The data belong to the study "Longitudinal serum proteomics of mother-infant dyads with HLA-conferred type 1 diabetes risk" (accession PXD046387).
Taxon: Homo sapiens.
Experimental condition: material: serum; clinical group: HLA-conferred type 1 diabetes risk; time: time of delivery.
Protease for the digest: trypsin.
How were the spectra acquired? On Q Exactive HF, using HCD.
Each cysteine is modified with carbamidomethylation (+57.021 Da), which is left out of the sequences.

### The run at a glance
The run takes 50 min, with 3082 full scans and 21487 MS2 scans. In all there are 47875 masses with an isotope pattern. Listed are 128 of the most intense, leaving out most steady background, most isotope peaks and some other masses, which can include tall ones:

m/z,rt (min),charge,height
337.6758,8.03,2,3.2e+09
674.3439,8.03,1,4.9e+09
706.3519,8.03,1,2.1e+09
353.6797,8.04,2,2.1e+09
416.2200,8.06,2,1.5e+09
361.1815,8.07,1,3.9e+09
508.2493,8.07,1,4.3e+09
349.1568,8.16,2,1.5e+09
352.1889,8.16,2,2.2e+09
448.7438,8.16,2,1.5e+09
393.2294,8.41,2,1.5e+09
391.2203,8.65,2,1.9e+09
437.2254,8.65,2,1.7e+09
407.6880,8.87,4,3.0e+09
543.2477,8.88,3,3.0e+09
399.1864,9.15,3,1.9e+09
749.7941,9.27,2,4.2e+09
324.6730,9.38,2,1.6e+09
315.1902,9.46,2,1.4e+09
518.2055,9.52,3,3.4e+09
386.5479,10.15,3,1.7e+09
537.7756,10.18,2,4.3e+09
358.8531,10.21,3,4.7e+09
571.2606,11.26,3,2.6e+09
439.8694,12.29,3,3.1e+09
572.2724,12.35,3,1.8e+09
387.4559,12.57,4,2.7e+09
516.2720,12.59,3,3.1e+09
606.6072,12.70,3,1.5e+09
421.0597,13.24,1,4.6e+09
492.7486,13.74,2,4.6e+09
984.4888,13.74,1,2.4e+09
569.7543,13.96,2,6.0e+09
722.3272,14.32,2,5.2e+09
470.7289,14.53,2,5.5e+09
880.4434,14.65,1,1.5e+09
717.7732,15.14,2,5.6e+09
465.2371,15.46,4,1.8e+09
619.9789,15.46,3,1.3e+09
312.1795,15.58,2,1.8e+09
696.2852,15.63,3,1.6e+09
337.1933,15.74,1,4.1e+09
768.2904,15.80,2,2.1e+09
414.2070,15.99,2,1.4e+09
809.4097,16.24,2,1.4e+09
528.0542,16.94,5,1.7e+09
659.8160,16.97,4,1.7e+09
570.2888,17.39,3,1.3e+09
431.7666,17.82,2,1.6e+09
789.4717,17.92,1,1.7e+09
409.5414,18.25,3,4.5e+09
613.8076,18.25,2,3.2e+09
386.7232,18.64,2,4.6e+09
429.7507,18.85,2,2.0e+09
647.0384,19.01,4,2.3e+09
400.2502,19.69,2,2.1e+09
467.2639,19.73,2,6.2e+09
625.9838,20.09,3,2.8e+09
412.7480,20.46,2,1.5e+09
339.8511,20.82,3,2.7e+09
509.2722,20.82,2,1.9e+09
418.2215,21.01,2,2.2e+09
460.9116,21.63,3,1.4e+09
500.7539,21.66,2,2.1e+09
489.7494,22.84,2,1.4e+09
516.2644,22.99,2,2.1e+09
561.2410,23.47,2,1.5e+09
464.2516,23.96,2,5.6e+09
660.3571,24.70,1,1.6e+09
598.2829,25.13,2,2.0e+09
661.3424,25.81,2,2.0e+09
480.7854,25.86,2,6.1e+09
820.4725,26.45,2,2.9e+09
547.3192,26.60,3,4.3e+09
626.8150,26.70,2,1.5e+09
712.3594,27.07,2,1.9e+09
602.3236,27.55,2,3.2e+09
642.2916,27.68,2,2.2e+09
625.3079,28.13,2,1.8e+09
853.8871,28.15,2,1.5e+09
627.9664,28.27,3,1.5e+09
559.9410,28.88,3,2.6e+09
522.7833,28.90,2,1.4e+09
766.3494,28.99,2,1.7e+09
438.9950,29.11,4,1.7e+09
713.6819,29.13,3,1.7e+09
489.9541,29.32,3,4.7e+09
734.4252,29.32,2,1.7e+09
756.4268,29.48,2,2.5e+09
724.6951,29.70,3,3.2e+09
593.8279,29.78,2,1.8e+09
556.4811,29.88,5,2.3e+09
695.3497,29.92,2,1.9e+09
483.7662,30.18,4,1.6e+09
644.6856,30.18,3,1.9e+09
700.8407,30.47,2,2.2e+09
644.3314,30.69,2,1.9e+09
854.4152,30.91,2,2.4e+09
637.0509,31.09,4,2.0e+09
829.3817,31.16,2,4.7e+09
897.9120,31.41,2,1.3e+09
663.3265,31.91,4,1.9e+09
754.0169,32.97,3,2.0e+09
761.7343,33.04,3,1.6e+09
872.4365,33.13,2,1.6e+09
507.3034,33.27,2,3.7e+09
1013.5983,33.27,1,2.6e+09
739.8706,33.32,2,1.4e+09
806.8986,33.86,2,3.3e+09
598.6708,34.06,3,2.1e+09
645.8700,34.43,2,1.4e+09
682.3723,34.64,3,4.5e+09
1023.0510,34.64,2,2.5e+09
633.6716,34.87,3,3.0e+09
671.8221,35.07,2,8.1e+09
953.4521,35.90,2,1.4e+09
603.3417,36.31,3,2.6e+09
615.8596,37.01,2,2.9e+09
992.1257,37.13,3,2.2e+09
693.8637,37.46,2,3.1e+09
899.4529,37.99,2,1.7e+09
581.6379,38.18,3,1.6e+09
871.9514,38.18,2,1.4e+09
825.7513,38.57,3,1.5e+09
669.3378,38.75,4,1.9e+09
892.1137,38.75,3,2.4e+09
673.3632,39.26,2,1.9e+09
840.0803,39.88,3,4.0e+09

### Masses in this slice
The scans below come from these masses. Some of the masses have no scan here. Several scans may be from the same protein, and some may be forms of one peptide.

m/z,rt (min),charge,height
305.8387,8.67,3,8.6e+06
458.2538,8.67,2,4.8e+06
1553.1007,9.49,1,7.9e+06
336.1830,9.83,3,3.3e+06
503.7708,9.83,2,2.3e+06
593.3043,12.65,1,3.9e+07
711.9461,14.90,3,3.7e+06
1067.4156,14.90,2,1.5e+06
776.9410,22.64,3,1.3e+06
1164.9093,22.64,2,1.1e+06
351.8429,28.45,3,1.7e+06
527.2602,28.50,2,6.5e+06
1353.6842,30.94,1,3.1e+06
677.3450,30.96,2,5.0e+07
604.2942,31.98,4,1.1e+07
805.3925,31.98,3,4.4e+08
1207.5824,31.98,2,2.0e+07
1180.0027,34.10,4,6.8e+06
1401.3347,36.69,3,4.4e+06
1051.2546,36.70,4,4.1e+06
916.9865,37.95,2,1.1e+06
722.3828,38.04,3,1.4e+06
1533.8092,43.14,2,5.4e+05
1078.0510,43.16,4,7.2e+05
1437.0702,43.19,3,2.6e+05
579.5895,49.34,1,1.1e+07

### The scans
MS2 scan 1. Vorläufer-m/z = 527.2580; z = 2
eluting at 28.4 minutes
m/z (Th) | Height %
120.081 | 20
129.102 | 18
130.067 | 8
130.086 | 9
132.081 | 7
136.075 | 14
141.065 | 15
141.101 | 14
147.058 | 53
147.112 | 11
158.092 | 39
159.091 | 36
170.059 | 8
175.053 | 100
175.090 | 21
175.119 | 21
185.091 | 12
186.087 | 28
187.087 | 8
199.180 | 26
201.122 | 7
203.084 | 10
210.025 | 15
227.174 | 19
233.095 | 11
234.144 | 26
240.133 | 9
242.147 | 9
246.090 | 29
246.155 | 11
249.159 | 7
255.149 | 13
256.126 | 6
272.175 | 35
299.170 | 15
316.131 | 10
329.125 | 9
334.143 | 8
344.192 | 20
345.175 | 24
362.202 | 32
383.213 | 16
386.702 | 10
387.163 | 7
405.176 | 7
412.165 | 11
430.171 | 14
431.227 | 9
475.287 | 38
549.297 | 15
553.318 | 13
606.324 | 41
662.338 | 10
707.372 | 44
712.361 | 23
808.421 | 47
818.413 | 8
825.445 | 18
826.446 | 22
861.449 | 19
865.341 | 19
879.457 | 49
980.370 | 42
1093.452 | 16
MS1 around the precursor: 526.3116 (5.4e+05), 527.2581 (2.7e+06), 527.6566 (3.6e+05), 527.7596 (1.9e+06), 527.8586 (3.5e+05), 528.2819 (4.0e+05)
Match: (carb)-MATTMIQSK
Assignment confidence: 90%
Annotated peaks: y1 +K = 147.112; y2 +S = 234.144; y3 +Q = 362.202; y4 +I = 475.287; y5 +M = 606.324; y6 +T = 707.372; y7 +T = 808.421; y8 +A = 879.457; b1 +(carb)-M = 175.053; b2 +A = 246.090; y1-H2O = 129.102; y1-NH3 = 130.086; y3-H2O = 344.192; y3-NH3 = 345.175; y8-H2O = 861.449; y8-H2O^2 = 431.227; b3-H2O = 329.125; b4-H2O = 430.171; a1 = 147.058; int(TM) = 233.095; int(IQ) = 242.147; int(TTM-H2O) = 316.131; int(TTM) = 334.143; int(ATTM) = 405.176

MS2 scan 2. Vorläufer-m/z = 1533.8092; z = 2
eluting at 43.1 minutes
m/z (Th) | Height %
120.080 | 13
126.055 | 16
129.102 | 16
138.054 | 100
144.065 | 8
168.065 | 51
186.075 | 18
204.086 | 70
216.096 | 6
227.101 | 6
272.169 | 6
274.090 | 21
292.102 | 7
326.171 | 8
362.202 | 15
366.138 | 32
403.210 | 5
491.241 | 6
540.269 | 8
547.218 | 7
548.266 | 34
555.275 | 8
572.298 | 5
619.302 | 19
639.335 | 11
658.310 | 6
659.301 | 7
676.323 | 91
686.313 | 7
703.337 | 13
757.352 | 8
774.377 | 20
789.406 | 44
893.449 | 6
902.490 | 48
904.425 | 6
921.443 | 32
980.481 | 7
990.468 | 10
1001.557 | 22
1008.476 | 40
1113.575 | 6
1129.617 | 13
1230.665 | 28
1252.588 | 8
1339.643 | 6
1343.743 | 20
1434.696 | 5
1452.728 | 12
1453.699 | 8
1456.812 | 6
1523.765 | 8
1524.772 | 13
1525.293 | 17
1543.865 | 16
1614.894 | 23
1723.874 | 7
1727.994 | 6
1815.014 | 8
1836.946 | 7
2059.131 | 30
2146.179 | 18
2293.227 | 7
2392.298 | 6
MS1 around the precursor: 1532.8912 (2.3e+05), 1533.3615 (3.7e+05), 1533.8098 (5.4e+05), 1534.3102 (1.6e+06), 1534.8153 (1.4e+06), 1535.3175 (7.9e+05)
Match: KVETNMAFSPFSIASLLTQVLLGAGENTK
Assignment confidence: 99%
Annotated peaks: y3 +NTK = 362.202; y4 +E = 491.241; y5 +G = 548.266; y6 +A = 619.302; y7 +G = 676.323; y8 +L = 789.406; y9 +L = 902.490; y10 +V = 1001.557; y11 +Q = 1129.617; y12 +T = 1230.665; y13 +L = 1343.743; y14 +L = 1456.812; y15 +S = 1543.865; y16 +A = 1614.894; y17 +I = 1727.994; y18 +S = 1815.014; y20 +PF = 2059.131; y21 +S = 2146.179; y22 +F = 2293.227; b5 = 572.298; b6 +M = 703.337; b7 +A = 774.377; b8 +F = 921.443; b9 +S = 1008.476; b11 +PF = 1252.588; b12 +S = 1339.643; b13 +I = 1452.728; b14 +A = 1523.765; b16 +SL = 1723.874; b17 +L = 1836.946; y1-H2O = 129.102; y7-H2O = 658.310; y7-NH3 = 659.301; b5-NH3 = 555.275; b6-NH3 = 686.313; b7-NH3 = 757.352; b8-NH3 = 904.425; b9-H2O = 990.468; b13-H2O = 1434.696; a8 = 893.449; a9 = 980.481; parent-NH3^2 = 1525.293; int(TN) = 216.096; immonium F = 120.080; b14+i = 1524.772

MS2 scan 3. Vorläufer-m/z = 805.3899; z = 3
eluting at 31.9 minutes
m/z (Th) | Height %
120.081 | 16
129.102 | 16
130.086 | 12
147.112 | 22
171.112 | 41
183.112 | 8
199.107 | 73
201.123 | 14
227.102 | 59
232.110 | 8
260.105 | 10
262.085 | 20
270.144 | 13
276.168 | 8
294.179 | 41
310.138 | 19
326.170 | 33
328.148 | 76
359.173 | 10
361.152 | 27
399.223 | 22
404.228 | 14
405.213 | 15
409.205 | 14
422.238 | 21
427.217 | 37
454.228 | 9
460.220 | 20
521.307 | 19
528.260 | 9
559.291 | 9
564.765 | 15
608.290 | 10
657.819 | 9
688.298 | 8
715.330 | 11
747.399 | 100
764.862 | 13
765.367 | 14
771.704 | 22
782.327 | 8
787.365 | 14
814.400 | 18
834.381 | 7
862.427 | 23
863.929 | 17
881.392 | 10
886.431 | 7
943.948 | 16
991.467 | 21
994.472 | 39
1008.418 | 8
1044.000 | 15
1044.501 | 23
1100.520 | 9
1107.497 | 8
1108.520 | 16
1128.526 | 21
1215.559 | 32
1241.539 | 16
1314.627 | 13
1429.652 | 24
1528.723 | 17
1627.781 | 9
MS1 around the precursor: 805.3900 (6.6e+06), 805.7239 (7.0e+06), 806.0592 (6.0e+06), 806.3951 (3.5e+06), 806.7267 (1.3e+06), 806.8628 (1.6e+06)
Match: TPEVTCVVVDVSHEDPEVQFK
Assignment confidence: 99%
Annotated peaks: y1 +K = 147.112; y2 +F = 294.179; y3 +Q = 422.238; y4 +V = 521.307; y6 +PE = 747.399; y7 +D = 862.427; y8 +E = 991.467; y9 +H = 1128.526; y9^2 = 564.765; y10 +S = 1215.559; y10^2 = 608.290; y11 +V = 1314.627; y11^2 = 657.819; y12 +D = 1429.652; y12^2 = 715.330; y13 +V = 1528.723; y13^2 = 764.862; y14 +V = 1627.781; y14^2 = 814.400; y15^2 +V = 863.929; y16^2 +C = 943.948; y17^2 +T = 994.472; y18^2 +V = 1044.000; y19^2 +E = 1108.520; y20^3 +P = 771.704; b2 +TP = 199.107; b3 +E = 328.148; b4 +V = 427.217; b5 +T = 528.260; b6 +C = 688.298; b7 +V = 787.365; b8 +V = 886.431; b10 +VD = 1100.520; b15^2 = 834.381; y1-H2O = 129.102; y1-NH3 = 130.086; y2-H2O = 276.168; y3-H2O = 404.228; y3-NH3 = 405.213; b3-H2O = 310.138; b4-H2O = 409.205; a2 = 171.112; a4 = 399.223; int(VT-H2O) = 183.112; int(VT) = 201.123; int(PE) = 227.102; int(CV-CO) = 232.110; int(CV) = 260.105; int(TC) = 262.085; int(PEV) = 326.170; int(CVV) = 359.173; int(VTC) = 361.152; int(PEVQ) = 454.228; int(VTCV) = 460.220; immonium F = 120.081; y13^2+i = 765.367; y18^2+i = 1044.501

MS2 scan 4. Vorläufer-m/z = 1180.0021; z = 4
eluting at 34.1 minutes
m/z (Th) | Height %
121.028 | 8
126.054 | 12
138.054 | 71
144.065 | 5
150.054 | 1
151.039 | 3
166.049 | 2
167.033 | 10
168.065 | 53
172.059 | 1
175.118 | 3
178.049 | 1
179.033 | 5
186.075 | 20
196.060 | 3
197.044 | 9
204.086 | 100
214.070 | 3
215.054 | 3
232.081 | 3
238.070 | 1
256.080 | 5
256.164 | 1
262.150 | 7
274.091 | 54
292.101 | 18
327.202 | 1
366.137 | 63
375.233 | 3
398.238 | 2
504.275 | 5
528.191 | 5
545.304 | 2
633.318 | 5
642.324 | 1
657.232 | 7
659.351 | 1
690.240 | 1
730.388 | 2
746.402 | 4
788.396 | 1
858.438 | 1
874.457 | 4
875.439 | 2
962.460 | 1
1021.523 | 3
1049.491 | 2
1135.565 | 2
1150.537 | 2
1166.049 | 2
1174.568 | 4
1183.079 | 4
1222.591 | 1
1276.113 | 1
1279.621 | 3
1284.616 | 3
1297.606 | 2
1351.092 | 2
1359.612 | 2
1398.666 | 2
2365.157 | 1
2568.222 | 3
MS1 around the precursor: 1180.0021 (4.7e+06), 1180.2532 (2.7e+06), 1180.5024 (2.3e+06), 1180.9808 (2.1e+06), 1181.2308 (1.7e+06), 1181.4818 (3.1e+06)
Match: AALAAFNAQNNGSNFQLEEISR, glycosylated (about 2352 Da of glycan, composition uncertain)
Assignment confidence: 90%
Annotated peaks: y1 +R = 175.118; y2 +S = 262.150; y3 +I = 375.233; y4 +E = 504.275; y5 +E = 633.318; y6 +L = 746.402; y7 +Q = 874.457; y8 +F = 1021.523; y9 +N = 1135.565; y10 +S = 1222.591; y11 +G = 1279.621; b3 +AAL = 256.164; b4 +A = 327.202; b5 +A = 398.238; b6 +F = 545.304; b7 +N = 659.351; b8 +A = 730.388; b9 +Q = 858.438; b7-NH3 = 642.324; ox HexNAc fragment = 138.054; ox HexNAc fragment = 144.065; ox HexNAc-2H2O = 168.065; ox HexNAc-H2O = 186.075; ox HexNAc = 204.086; ox NeuAc-H2O = 274.091; ox NeuAc = 292.101; ox HexHexNAc = 366.137; ox Hex2HexNAc = 528.191; ox HexHexNAcNeuAc = 657.232; Y0^2 = 1183.079; Y1^2 = 1284.616; Y0 = 2365.157; Y1 = 2568.222

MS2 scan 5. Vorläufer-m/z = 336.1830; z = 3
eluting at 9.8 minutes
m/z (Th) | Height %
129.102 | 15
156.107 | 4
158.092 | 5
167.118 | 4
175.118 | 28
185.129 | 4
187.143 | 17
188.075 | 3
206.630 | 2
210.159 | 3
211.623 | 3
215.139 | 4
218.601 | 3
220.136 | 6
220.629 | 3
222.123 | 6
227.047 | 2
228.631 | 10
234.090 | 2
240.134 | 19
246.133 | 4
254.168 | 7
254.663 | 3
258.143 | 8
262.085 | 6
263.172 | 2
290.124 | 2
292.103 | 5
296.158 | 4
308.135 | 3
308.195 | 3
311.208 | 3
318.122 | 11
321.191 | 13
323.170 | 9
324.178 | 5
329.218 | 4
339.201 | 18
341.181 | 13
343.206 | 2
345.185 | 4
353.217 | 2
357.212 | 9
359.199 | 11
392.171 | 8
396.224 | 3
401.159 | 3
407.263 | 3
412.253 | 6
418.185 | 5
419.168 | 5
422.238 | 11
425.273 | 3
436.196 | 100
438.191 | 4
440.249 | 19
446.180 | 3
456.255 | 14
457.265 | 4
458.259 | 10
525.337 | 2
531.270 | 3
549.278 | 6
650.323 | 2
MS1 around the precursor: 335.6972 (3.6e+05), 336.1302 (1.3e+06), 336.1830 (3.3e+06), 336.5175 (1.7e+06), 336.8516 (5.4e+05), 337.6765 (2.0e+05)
Match: EKVTITCR
Assignment confidence: 99%
Annotated peaks: y1 +R = 175.118; y3 +TC = 436.196; y3^2 = 218.601; y4 +I = 549.278; y5 +T = 650.323; b2 +EK = 258.143; b3 +V = 357.212; b4 +T = 458.259; y1-NH3 = 158.092; y2-NH3 = 318.122; y3-H2O = 418.185; y3-NH3 = 419.168; y4-H2O = 531.270; b2-H2O = 240.134; b3-H2O = 339.201; b4-H2O = 440.249; b4-H2O^2 = 220.629; a3 = 329.218; int(TI-CO) = 187.143; int(TI) = 215.139; int(TC-CO) = 234.090; int(TC) = 262.085

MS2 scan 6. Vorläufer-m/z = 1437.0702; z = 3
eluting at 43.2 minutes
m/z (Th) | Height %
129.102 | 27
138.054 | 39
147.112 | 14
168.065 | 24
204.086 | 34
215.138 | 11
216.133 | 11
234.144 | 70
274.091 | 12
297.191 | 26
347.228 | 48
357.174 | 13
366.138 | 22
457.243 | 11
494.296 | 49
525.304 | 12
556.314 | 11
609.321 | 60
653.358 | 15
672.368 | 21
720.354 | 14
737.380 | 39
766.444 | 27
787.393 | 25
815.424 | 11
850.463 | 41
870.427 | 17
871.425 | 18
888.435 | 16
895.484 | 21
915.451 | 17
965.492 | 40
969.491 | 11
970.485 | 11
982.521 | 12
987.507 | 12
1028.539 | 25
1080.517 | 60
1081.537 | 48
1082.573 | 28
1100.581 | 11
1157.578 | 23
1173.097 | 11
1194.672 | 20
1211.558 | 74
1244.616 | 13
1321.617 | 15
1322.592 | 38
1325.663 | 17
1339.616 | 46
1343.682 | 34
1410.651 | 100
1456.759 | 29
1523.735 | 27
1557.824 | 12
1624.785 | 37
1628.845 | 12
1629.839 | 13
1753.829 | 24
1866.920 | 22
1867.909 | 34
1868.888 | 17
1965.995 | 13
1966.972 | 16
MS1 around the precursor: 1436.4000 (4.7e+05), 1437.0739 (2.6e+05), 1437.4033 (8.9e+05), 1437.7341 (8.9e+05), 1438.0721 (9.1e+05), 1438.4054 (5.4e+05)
Match: FDPAKLDQIESVITATSANTQLVLETLAQMDDLQDFLSK
Assignment confidence: 99%
Annotated peaks: y1 +K = 147.112; y2 +S = 234.144; y3 +L = 347.228; y4 +F = 494.296; y5 +D = 609.321; y6 +Q = 737.380; y7 +L = 850.463; y8 +D = 965.492; y9 +D = 1080.517; y10 +M = 1211.558; y11 +Q = 1339.616; y12 +A = 1410.651; y13 +L = 1523.735; y14 +T = 1624.785; y15 +E = 1753.829; y16 +L = 1866.920; b6 = 672.368; b7 +D = 787.393; b8 +Q = 915.451; b9 +I = 1028.539; b10 +E = 1157.578; b11 +S = 1244.616; b12 +V = 1343.682; b13 +I = 1456.759; b14 +T = 1557.824; b15 +A = 1628.845; y1-H2O = 129.102; y2-H2O = 216.133; y6-NH3 = 720.354; y11-NH3 = 1322.592; b12-H2O = 1325.663; int(IT) = 215.138; int(PAK) = 297.191; int(LDQ) = 357.174; int(PAKLD) = 525.304; int(PAKLDQ) = 653.358; b15+i = 1629.839; y16+i = 1867.909

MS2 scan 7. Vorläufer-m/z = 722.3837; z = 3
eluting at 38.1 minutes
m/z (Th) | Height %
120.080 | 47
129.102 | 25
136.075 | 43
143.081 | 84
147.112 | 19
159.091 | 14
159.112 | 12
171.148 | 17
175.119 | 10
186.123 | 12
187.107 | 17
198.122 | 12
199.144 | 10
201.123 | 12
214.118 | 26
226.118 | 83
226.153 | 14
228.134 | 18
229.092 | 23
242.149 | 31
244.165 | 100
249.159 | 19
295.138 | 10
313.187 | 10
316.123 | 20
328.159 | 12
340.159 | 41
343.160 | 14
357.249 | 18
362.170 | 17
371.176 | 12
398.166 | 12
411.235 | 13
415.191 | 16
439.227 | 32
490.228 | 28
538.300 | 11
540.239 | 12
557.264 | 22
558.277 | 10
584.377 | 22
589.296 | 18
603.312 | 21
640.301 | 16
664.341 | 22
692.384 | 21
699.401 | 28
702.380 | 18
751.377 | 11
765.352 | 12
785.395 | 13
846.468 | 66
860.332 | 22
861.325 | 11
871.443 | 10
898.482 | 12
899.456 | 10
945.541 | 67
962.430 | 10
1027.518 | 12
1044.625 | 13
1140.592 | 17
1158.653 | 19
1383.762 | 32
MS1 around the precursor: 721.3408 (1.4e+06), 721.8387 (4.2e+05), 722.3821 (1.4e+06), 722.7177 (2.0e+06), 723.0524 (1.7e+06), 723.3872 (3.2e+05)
Match: (carb)-VVNNSPQPQNVVFDVQIPK
Assignment confidence: 45%
Annotated peaks: y1 +K = 147.112; y2 +P = 244.165; y3 +I = 357.249; y5 +VQ = 584.377; y6 +D = 699.401; y7 +F = 846.468; y8 +V = 945.541; y10 +NV = 1158.653; y12 +PQ = 1383.762; y12^2 = 692.384; b1 +(carb)-V = 143.081; b2 +V = 242.149; b5 +NNS = 557.264; y1-H2O = 129.102; y2-H2O = 226.153; b5-NH3 = 540.239; b7-NH3 = 765.352; int(VV-CO) = 171.148; int(VN-CO) = 186.123; int(PQ-CO) = 198.122; int(VV) = 199.144; int(VN) = 214.118; int(PQ) = 226.118; int(VQ) = 228.134; int(NN) = 229.092; int(NVV) = 313.187; int(NNS) = 316.123; int(VNN) = 328.159; int(PQN) = 340.159; int(DVQ) = 343.160; int(VFD) = 362.170; int(VNNS) = 415.191; int(PQNV) = 439.227; int(FDVQ) = 490.228; int(PQNVV) = 538.300; int(PQPQNV) = 664.341; immonium F = 120.080

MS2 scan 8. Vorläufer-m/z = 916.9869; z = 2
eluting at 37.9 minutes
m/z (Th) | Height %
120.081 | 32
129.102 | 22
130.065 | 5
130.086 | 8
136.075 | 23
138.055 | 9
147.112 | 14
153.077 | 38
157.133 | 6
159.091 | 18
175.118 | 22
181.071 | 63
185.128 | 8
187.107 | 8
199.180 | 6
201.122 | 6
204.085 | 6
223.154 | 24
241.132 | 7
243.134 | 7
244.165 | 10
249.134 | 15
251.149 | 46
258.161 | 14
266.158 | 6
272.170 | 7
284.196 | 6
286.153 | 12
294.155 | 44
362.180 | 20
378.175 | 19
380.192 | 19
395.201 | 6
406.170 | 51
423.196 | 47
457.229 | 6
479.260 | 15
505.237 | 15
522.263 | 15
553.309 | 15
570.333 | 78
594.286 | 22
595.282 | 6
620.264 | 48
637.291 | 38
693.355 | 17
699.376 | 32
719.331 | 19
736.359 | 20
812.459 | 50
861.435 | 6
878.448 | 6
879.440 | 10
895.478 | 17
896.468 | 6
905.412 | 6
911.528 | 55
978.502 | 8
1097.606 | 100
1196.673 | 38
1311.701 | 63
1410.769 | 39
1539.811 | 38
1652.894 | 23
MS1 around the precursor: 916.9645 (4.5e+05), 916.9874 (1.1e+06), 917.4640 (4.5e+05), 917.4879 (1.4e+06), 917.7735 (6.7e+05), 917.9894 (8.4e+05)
Match: (carb)-HLEVDVWVIEPQGLR
Assignment confidence: 90%
Annotated peaks: y1 +R = 175.118; y5 = 570.333; y6 +E = 699.376; y7 +I = 812.459; y8 +V = 911.528; y9 +W = 1097.606; y10 +V = 1196.673; y11 +D = 1311.701; y12 +V = 1410.769; y13 +E = 1539.811; y14 +L = 1652.894; b1 +(carb)-H = 181.071; b2 +L = 294.155; b3 +E = 423.196; b4 +V = 522.263; b5 +D = 637.291; b6 +V = 736.359; y5-NH3 = 553.309; a1 = 153.077; a2 = 266.158; a3 = 395.201; int(LE) = 243.134; int(VW-CO) = 258.161; int(VW) = 286.153; int(LEVD) = 457.229; immonium W = 159.091

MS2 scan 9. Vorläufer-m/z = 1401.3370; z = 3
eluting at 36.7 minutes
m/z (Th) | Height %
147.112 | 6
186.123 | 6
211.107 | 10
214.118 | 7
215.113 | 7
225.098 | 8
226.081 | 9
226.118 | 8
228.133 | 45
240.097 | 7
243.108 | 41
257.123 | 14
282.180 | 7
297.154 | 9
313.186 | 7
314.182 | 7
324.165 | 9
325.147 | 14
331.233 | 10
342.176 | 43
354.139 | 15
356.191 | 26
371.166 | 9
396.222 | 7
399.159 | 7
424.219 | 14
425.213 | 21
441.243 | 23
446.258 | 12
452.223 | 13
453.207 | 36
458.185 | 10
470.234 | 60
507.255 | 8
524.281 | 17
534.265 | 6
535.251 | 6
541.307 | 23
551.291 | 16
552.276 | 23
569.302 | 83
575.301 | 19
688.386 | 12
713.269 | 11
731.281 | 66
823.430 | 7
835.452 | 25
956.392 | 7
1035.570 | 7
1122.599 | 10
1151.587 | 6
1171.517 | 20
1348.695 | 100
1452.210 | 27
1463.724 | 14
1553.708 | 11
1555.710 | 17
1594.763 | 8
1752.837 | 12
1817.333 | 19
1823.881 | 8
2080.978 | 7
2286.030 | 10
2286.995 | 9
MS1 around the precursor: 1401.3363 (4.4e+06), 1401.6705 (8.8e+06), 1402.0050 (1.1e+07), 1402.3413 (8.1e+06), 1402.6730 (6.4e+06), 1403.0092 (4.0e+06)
Match: VQQNVPSGTDTGDPQSKPLGDWAAGTMDPESSIFIEDAIK
Assignment confidence: 90%
Annotated peaks: y1 +K = 147.112; y3 +AI = 331.233; y4 +D = 446.258; y5 +E = 575.301; y6 +I = 688.386; y7 +F = 835.452; y9 +SI = 1035.570; y10 +S = 1122.599; y12 +PE = 1348.695; y13 +D = 1463.724; y14 +M = 1594.763; y16 +GT = 1752.837; y17 +A = 1823.881; y19 +WA = 2080.978; y27^2 = 1452.210; y35^2 = 1817.333; b2 +VQ = 228.133; b3 +Q = 356.191; b4 +N = 470.234; b5 +V = 569.302; b2-NH3 = 211.107; b4-H2O = 452.223; b4-NH3 = 453.207; b5-H2O = 551.291; b5-NH3 = 552.276; a5 = 541.307; int(NV-CO) = 186.123; int(NV) = 214.118; int(QN-CO) = 215.113; int(PQ) = 226.118; int(QN) = 243.108; int(QQ) = 257.123; int(SKP) = 313.186; int(QNV) = 342.176; int(QQN) = 371.166; int(PQSK) = 441.243; int(PSGTD) = 458.185

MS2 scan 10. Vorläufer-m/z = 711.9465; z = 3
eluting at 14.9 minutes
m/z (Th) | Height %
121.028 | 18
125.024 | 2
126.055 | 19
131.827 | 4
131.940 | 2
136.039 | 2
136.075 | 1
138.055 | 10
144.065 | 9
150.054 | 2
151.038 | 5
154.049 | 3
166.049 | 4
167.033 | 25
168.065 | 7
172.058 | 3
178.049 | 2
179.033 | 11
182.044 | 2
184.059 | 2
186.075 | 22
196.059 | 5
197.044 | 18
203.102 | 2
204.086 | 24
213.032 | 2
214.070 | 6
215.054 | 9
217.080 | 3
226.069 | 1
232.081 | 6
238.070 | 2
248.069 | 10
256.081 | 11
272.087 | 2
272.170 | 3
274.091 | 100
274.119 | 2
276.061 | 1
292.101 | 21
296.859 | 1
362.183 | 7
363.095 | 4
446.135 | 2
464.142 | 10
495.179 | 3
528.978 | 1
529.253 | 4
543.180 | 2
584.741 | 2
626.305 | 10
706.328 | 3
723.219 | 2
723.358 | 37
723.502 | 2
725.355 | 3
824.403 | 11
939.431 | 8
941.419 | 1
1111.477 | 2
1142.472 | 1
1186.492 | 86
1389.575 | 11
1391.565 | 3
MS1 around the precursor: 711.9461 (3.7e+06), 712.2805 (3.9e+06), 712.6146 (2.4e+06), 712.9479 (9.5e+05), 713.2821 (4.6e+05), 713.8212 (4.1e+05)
Match: SCDTPPPCPR + O-linked sugar of composition HexNAc1Hex1NeuAc2 (+947.323 Da) (site open)
Assignment confidence: 90%
Annotated peaks: y2 +PR = 272.170; y4 +PC = 529.253; y5 +P = 626.305; y6 +P = 723.358; y6^2 = 362.183; y7 +T = 824.403; y8 +D = 939.431; b2 +SC = 248.069; b3 +D = 363.095; b4 +T = 464.142; y6-NH3 = 706.328; b4-H2O = 446.135; b5-H2O = 543.180; ox HexNAc fragment = 138.055; ox HexNAc fragment = 144.065; ox HexNAc-2H2O = 168.065; ox HexNAc-H2O = 186.075; ox HexNAc = 204.086; ox NeuAc-H2O = 274.091; ox NeuAc = 292.101; Y0 = 1186.492; Y1 = 1389.575; int(DT) = 217.080

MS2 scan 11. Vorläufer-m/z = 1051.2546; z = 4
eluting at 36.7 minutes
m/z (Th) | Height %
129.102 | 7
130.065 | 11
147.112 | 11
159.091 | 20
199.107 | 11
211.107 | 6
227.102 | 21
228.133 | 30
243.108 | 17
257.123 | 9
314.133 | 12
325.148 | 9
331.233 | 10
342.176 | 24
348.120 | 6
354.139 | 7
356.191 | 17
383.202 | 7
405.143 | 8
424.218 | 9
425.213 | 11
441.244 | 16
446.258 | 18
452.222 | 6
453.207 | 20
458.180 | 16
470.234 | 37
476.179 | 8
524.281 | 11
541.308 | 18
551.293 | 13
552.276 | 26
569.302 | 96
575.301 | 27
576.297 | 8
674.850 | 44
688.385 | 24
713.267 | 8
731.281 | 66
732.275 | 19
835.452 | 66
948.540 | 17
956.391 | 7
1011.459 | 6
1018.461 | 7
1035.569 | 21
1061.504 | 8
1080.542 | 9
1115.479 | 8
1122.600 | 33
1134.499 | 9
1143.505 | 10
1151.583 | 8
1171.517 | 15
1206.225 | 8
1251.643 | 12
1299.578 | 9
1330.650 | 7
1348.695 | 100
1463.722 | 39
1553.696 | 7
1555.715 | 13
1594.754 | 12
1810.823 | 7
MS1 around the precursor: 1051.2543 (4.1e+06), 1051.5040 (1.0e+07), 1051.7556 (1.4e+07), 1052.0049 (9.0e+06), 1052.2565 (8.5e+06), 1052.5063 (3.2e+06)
Same neutral mass as scan 9, in a different charge state and at about the same time. Recurring here: scan 9's y5, y6, y7, y9, y10, y12, y13 and y14.
Match: VQQNVPSGTDTGDPQSKPLGDWAAGTMDPESSIFIEDAIK
Assignment confidence: 90%
Annotated peaks: y1 +K = 147.112; y3 +AI = 331.233; y4 +D = 446.258; y5 +E = 575.301; y6 +I = 688.385; y7 +F = 835.452; y8 +I = 948.540; y9 +S = 1035.569; y10 +S = 1122.600; y11 +E = 1251.643; y12 +P = 1348.695; y12^2 = 674.850; y13 +D = 1463.722; y14 +M = 1594.754; b2 +VQ = 228.133; b3 +Q = 356.191; b4 +N = 470.234; b5 +V = 569.302; b13 = 1299.578; b21^2 = 1061.504; y1-H2O = 129.102; y25-H2O^2 = 1330.650; b2-NH3 = 211.107; b4-H2O = 452.222; b4-NH3 = 453.207; b5-H2O = 551.293; b5-NH3 = 552.276; a5 = 541.308; int(PE-CO) = 199.107; int(PE) = 227.102; int(QN) = 243.108; int(QQ) = 257.123; int(PES) = 314.133; int(QNV) = 342.176; int(TMD) = 348.120; int(GTMD) = 405.143; int(PQSK) = 441.244; immonium W = 159.091

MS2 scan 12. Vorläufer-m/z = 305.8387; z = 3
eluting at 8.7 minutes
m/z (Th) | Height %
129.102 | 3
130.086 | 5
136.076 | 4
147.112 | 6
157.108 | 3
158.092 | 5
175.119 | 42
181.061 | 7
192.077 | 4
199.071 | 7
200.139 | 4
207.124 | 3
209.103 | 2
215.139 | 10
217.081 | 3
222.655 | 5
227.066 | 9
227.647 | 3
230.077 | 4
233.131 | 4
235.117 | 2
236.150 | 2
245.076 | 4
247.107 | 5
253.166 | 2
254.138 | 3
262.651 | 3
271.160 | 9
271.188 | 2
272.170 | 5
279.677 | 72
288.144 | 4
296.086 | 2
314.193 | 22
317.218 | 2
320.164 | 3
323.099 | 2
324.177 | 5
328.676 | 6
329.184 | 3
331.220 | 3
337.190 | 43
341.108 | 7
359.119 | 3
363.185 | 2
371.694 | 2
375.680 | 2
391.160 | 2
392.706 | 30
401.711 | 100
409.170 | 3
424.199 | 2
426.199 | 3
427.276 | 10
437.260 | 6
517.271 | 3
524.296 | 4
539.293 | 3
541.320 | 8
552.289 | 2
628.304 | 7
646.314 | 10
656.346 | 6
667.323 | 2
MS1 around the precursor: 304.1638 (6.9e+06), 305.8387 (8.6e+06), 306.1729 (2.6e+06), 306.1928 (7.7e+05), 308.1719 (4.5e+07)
Match: LEDNIRR
Assignment confidence: 99%
Annotated peaks: y1 +R = 175.119; y2 +R = 331.220; y3^2 +I = 222.655; y4^2 +N = 279.677; y5^2 +D = 337.190; y6^2 +E = 401.711; y1-H2O = 157.108; y1-NH3 = 158.092; y2-NH3 = 314.193; y3-NH3 = 427.276; y4-NH3 = 541.320; y4-NH3^2 = 271.160; y5-NH3 = 656.346; y5-NH3^2 = 328.676; y6-H2O^2 = 392.706; a2 = 215.139; int(ED-CO) = 217.081; int(ED-H2O) = 227.066; int(DN) = 230.077; int(ED) = 245.076; int(EDN-H2O) = 341.108; int(EDN) = 359.119

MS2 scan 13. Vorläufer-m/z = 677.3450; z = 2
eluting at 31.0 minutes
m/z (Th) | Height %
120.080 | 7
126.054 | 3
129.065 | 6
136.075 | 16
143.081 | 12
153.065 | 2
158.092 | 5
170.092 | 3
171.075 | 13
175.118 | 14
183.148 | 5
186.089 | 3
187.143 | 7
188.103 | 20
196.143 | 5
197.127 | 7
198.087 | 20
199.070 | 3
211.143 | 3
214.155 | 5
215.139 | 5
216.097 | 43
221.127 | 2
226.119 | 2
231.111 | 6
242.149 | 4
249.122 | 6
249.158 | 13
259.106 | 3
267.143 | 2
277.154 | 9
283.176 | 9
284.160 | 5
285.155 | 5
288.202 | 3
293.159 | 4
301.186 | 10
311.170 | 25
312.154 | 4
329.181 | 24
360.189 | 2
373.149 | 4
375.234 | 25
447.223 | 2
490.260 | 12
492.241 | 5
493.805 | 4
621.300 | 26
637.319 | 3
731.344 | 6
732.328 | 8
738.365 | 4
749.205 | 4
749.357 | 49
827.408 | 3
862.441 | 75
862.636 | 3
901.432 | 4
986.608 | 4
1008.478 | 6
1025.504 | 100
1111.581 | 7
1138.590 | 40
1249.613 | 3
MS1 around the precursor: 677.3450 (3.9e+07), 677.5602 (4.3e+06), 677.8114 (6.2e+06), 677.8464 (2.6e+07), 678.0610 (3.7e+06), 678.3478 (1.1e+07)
Match: NTLYLQMN(deam)SLR
Assignment confidence: 99%
Annotated peaks: y1 +R = 175.118; y2 +L = 288.202; y3 +S = 375.234; y4 +N(deam) = 490.260; y5 +M = 621.300; y6 +Q = 749.357; y7 +L = 862.441; y8 +Y = 1025.504; y9 +L = 1138.590; b2 +NT = 216.097; b3 +L = 329.181; b4 +Y = 492.241; y1-NH3 = 158.092; y6-H2O = 731.344; y6-NH3 = 732.328; y8-NH3 = 1008.478; b2-H2O = 198.087; b2-NH3 = 199.070; b3-H2O = 311.170; b3-NH3 = 312.154; a2 = 188.103; a3 = 301.186; int(TL-CO) = 187.143; int(TL-H2O) = 197.127; int(LQ-CO) = 214.155; int(TL) = 215.139; int(LQ) = 242.149; int(LY-CO) = 249.158; int(LY) = 277.154; immonium Y = 136.075

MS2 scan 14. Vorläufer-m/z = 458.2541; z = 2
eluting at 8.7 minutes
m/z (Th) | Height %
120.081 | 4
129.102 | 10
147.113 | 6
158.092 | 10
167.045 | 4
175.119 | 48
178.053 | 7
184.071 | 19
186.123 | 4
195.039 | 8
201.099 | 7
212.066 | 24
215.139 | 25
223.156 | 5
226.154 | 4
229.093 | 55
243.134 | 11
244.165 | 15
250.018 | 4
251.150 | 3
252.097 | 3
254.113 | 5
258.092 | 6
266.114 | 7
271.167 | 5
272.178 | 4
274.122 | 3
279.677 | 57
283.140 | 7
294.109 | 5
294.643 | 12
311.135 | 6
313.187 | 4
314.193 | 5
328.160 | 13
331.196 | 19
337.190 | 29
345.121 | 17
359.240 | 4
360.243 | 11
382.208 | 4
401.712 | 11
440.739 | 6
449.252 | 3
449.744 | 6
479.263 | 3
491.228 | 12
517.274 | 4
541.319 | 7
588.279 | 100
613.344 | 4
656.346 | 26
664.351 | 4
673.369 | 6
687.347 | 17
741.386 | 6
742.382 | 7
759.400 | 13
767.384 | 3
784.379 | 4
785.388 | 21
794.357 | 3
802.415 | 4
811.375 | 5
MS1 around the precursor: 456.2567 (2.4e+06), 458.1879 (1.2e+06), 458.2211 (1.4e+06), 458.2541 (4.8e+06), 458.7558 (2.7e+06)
Same neutral mass as scan 12, at another charge and at about the same time. The peaks in common include that scan's y1, y4^2, y5^2 and y6^2.
Match: LEDNIRR
Assignment confidence: 90%
Annotated peaks: y1 +R = 175.119; y4^2 +NIR = 279.677; y5 +D = 673.369; y5^2 = 337.190; y6 +E = 802.415; y6^2 = 401.712; b2 +LE = 243.134; b6 = 741.386; y1-NH3 = 158.092; y2-NH3 = 314.193; y4-NH3 = 541.319; y5-NH3 = 656.346; y6-NH3 = 785.388; a2 = 215.139; parent-H2O^2 = 449.252; parent-NH3^2 = 449.744

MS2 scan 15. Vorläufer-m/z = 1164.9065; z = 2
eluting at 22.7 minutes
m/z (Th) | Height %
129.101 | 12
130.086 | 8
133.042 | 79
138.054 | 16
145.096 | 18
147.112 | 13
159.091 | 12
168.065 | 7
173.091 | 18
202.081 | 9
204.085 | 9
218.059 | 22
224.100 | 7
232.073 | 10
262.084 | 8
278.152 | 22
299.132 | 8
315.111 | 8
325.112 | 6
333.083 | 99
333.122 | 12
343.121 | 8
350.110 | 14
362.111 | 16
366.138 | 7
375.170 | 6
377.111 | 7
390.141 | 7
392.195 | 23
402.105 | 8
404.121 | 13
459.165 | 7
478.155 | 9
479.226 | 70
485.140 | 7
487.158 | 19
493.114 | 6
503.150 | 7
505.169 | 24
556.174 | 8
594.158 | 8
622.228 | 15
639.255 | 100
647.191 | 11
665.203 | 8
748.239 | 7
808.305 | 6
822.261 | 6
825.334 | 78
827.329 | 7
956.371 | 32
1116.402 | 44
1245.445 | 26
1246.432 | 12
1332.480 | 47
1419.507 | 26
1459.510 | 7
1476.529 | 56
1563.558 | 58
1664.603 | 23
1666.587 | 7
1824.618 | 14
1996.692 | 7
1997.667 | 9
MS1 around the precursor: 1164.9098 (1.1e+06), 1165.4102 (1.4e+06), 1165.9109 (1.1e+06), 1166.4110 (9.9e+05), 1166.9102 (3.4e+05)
Match: TACGDCTSGSSECMWCSNMK
Assignment confidence: 99%
Annotated peaks: y1 +K = 147.112; y2 +M = 278.152; y3 +N = 392.195; y4 +S = 479.226; y5 +C = 639.255; y6 +W = 825.334; y7 +M = 956.371; y8 +C = 1116.402; y9 +E = 1245.445; y10 +S = 1332.480; y11 +S = 1419.507; y12 +G = 1476.529; y13 +S = 1563.558; y14 +T = 1664.603; y15 +C = 1824.618; y17 +GD = 1996.692; b2 +TA = 173.091; b3 +C = 333.122; b4 +G = 390.141; b5 +D = 505.169; b6 +C = 665.203; y1-H2O = 129.101; y1-NH3 = 130.086; y3-NH3 = 375.170; y5-NH3 = 622.228; y6-NH3 = 808.305; y12-NH3 = 1459.510; b3-H2O = 315.111; b5-H2O = 487.158; b6-H2O = 647.191; b7-H2O = 748.239; a2 = 145.096; int(SN) = 202.081; int(CG) = 218.059; int(AC) = 232.073; int(CT) = 262.084; int(CGD) = 333.083; int(CSN) = 362.111; int(DCT) = 377.111; int(ACGD) = 404.121; int(CMW) = 478.155; int(CGDC) = 493.114; immonium C(cam) = 133.042; immonium W = 159.091

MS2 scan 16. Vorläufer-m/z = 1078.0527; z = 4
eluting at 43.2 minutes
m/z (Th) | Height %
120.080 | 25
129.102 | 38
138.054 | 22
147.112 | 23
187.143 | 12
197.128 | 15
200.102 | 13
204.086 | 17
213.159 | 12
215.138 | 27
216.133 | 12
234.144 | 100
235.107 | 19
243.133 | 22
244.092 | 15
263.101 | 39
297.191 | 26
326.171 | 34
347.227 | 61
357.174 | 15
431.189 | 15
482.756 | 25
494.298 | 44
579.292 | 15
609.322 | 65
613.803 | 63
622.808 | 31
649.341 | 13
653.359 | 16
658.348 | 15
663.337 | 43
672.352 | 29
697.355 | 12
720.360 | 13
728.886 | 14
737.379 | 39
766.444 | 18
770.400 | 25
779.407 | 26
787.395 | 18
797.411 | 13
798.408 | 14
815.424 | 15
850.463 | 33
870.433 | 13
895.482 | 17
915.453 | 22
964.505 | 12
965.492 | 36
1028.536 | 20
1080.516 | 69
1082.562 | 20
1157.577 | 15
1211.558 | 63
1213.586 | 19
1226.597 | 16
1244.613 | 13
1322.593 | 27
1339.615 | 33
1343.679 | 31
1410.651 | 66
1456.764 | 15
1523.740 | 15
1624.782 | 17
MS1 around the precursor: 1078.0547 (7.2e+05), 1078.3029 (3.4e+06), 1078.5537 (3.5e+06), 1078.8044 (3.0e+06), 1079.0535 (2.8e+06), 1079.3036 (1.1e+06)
The same neutral mass as scan 6, in a different charge state and at about the same time. Recurring here: that scan's y7, y8, y9, y10, y11, y12, y13 and y14.
Match: FDPAKLDQIESVITATSANTQLVLETLAQMDDLQDFLSK
Assignment confidence: 99%
Annotated peaks: y1 +K = 147.112; y2 +S = 234.144; y3 +L = 347.227; y4 +F = 494.298; y5 +D = 609.322; y6 +Q = 737.379; y7 +L = 850.463; y8 +D = 965.492; y9 +D = 1080.516; y10 +M = 1211.558; y11 +Q = 1339.615; y12 +A = 1410.651; y13 +L = 1523.740; y14 +T = 1624.782; b2 +FD = 263.101; b4 +PA = 431.189; b7 +KLD = 787.395; b8 +Q = 915.453; b9 +I = 1028.536; b10 +E = 1157.577; b10^2 = 579.292; b11 +S = 1244.613; b11^2 = 622.808; b12 +V = 1343.679; b13 +I = 1456.764; b13^2 = 728.886; b14^2 +T = 779.407; y1-H2O = 129.102; y2-H2O = 216.133; y6-NH3 = 720.360; y11-NH3 = 1322.593; b11-H2O = 1226.597; b11-H2O^2 = 613.803; b12-H2O^2 = 663.337; b14-H2O^2 = 770.400; a2 = 235.107; int(IT-CO) = 187.143; int(IT-H2O) = 197.128; int(AQ) = 200.102; int(VI) = 213.159; int(IT) = 215.138; int(IE) = 243.133; int(DQ) = 244.092; int(PAK) = 297.191; int(LDQ) = 357.174; int(PAKLDQ) = 653.359; immonium F = 120.080

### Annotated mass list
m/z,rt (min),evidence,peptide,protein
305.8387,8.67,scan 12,LEDNIRR,APOL1
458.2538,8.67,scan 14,LEDNIRR,APOL1
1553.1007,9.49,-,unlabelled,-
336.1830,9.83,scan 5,EKVTITCR,IGKV6D-21 (or a close relative)
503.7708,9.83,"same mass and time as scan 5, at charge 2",EKVTITCR,IGKV6D-21 (or a close relative)
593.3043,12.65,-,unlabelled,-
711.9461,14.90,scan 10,"SCDTPPPCPR and O-linked sugar of composition HexNAc1Hex1NeuAc2 (+947.323 Da), position not fixed by the fragments",IGHG3
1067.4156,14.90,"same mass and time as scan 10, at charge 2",SCDTPPPCPR with O-linked sugar of composition HexNAc1Hex1NeuAc2 (+947.323 Da) (unlocalised),IGHG3
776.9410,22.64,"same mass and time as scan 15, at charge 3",TACGDCTSGSSECMWCSNMK,ATRN
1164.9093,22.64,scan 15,TACGDCTSGSSECMWCSNMK,ATRN
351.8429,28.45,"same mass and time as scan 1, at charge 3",(carb)-MATTMIQSK,ITIH2
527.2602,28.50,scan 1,(carb)-MATTMIQSK,ITIH2
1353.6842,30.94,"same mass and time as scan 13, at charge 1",NTLYLQMN(deam)SLR,IGHV3-74 (or a close relative)
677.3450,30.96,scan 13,NTLYLQMN(deam)SLR,IGHV3-74 (or a close relative)
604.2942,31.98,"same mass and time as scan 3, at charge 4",TPEVTCVVVDVSHEDPEVQFK,IGHG3
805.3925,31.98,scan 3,TPEVTCVVVDVSHEDPEVQFK,IGHG3
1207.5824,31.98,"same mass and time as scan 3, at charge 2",TPEVTCVVVDVSHEDPEVQFK,IGHG3
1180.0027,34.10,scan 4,"AALAAFNAQNNGSNFQLEEISR with an N-glycan of about 2352 Da, composition not settled",AHSG
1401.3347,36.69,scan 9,VQQNVPSGTDTGDPQSKPLGDWAAGTMDPESSIFIEDAIK,APOL1
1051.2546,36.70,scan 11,VQQNVPSGTDTGDPQSKPLGDWAAGTMDPESSIFIEDAIK,APOL1
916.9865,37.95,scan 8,(carb)-HLEVDVWVIEPQGLR,ITIH2
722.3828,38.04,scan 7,(carb)-VVNNSPQPQNVVFDVQIPK (only a guess),"ITIH2, if the peptide is right"
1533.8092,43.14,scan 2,KVETNMAFSPFSIASLLTQVLLGAGENTK,SERPING1
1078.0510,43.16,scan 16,FDPAKLDQIESVITATSANTQLVLETLAQMDDLQDFLSK,ITIH2
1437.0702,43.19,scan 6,FDPAKLDQIESVITATSANTQLVLETLAQMDDLQDFLSK,ITIH2
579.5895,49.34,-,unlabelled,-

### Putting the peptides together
- Scans 1, 6, 8 and 16: 3 peptides of Inter-alpha-trypsin inhibitor heavy chain H2 (ITIH2, P19823). These scans cover residues 85-93, 208-222 and 533-571 of its 946 residues. Scan 7 may belong here too.
- Scans 3 and 10: 2 peptides of Immunoglobulin heavy constant gamma 3 (IGHG3, P01860). These scans cover residues 119-128 and 186-206 of its 446 residues.
- Scans 9, 11, 12 and 14: 2 peptides of Apolipoprotein L1 (APOL1, O14791). These scans cover residues 34-73 and 151-157 of its 398 residues.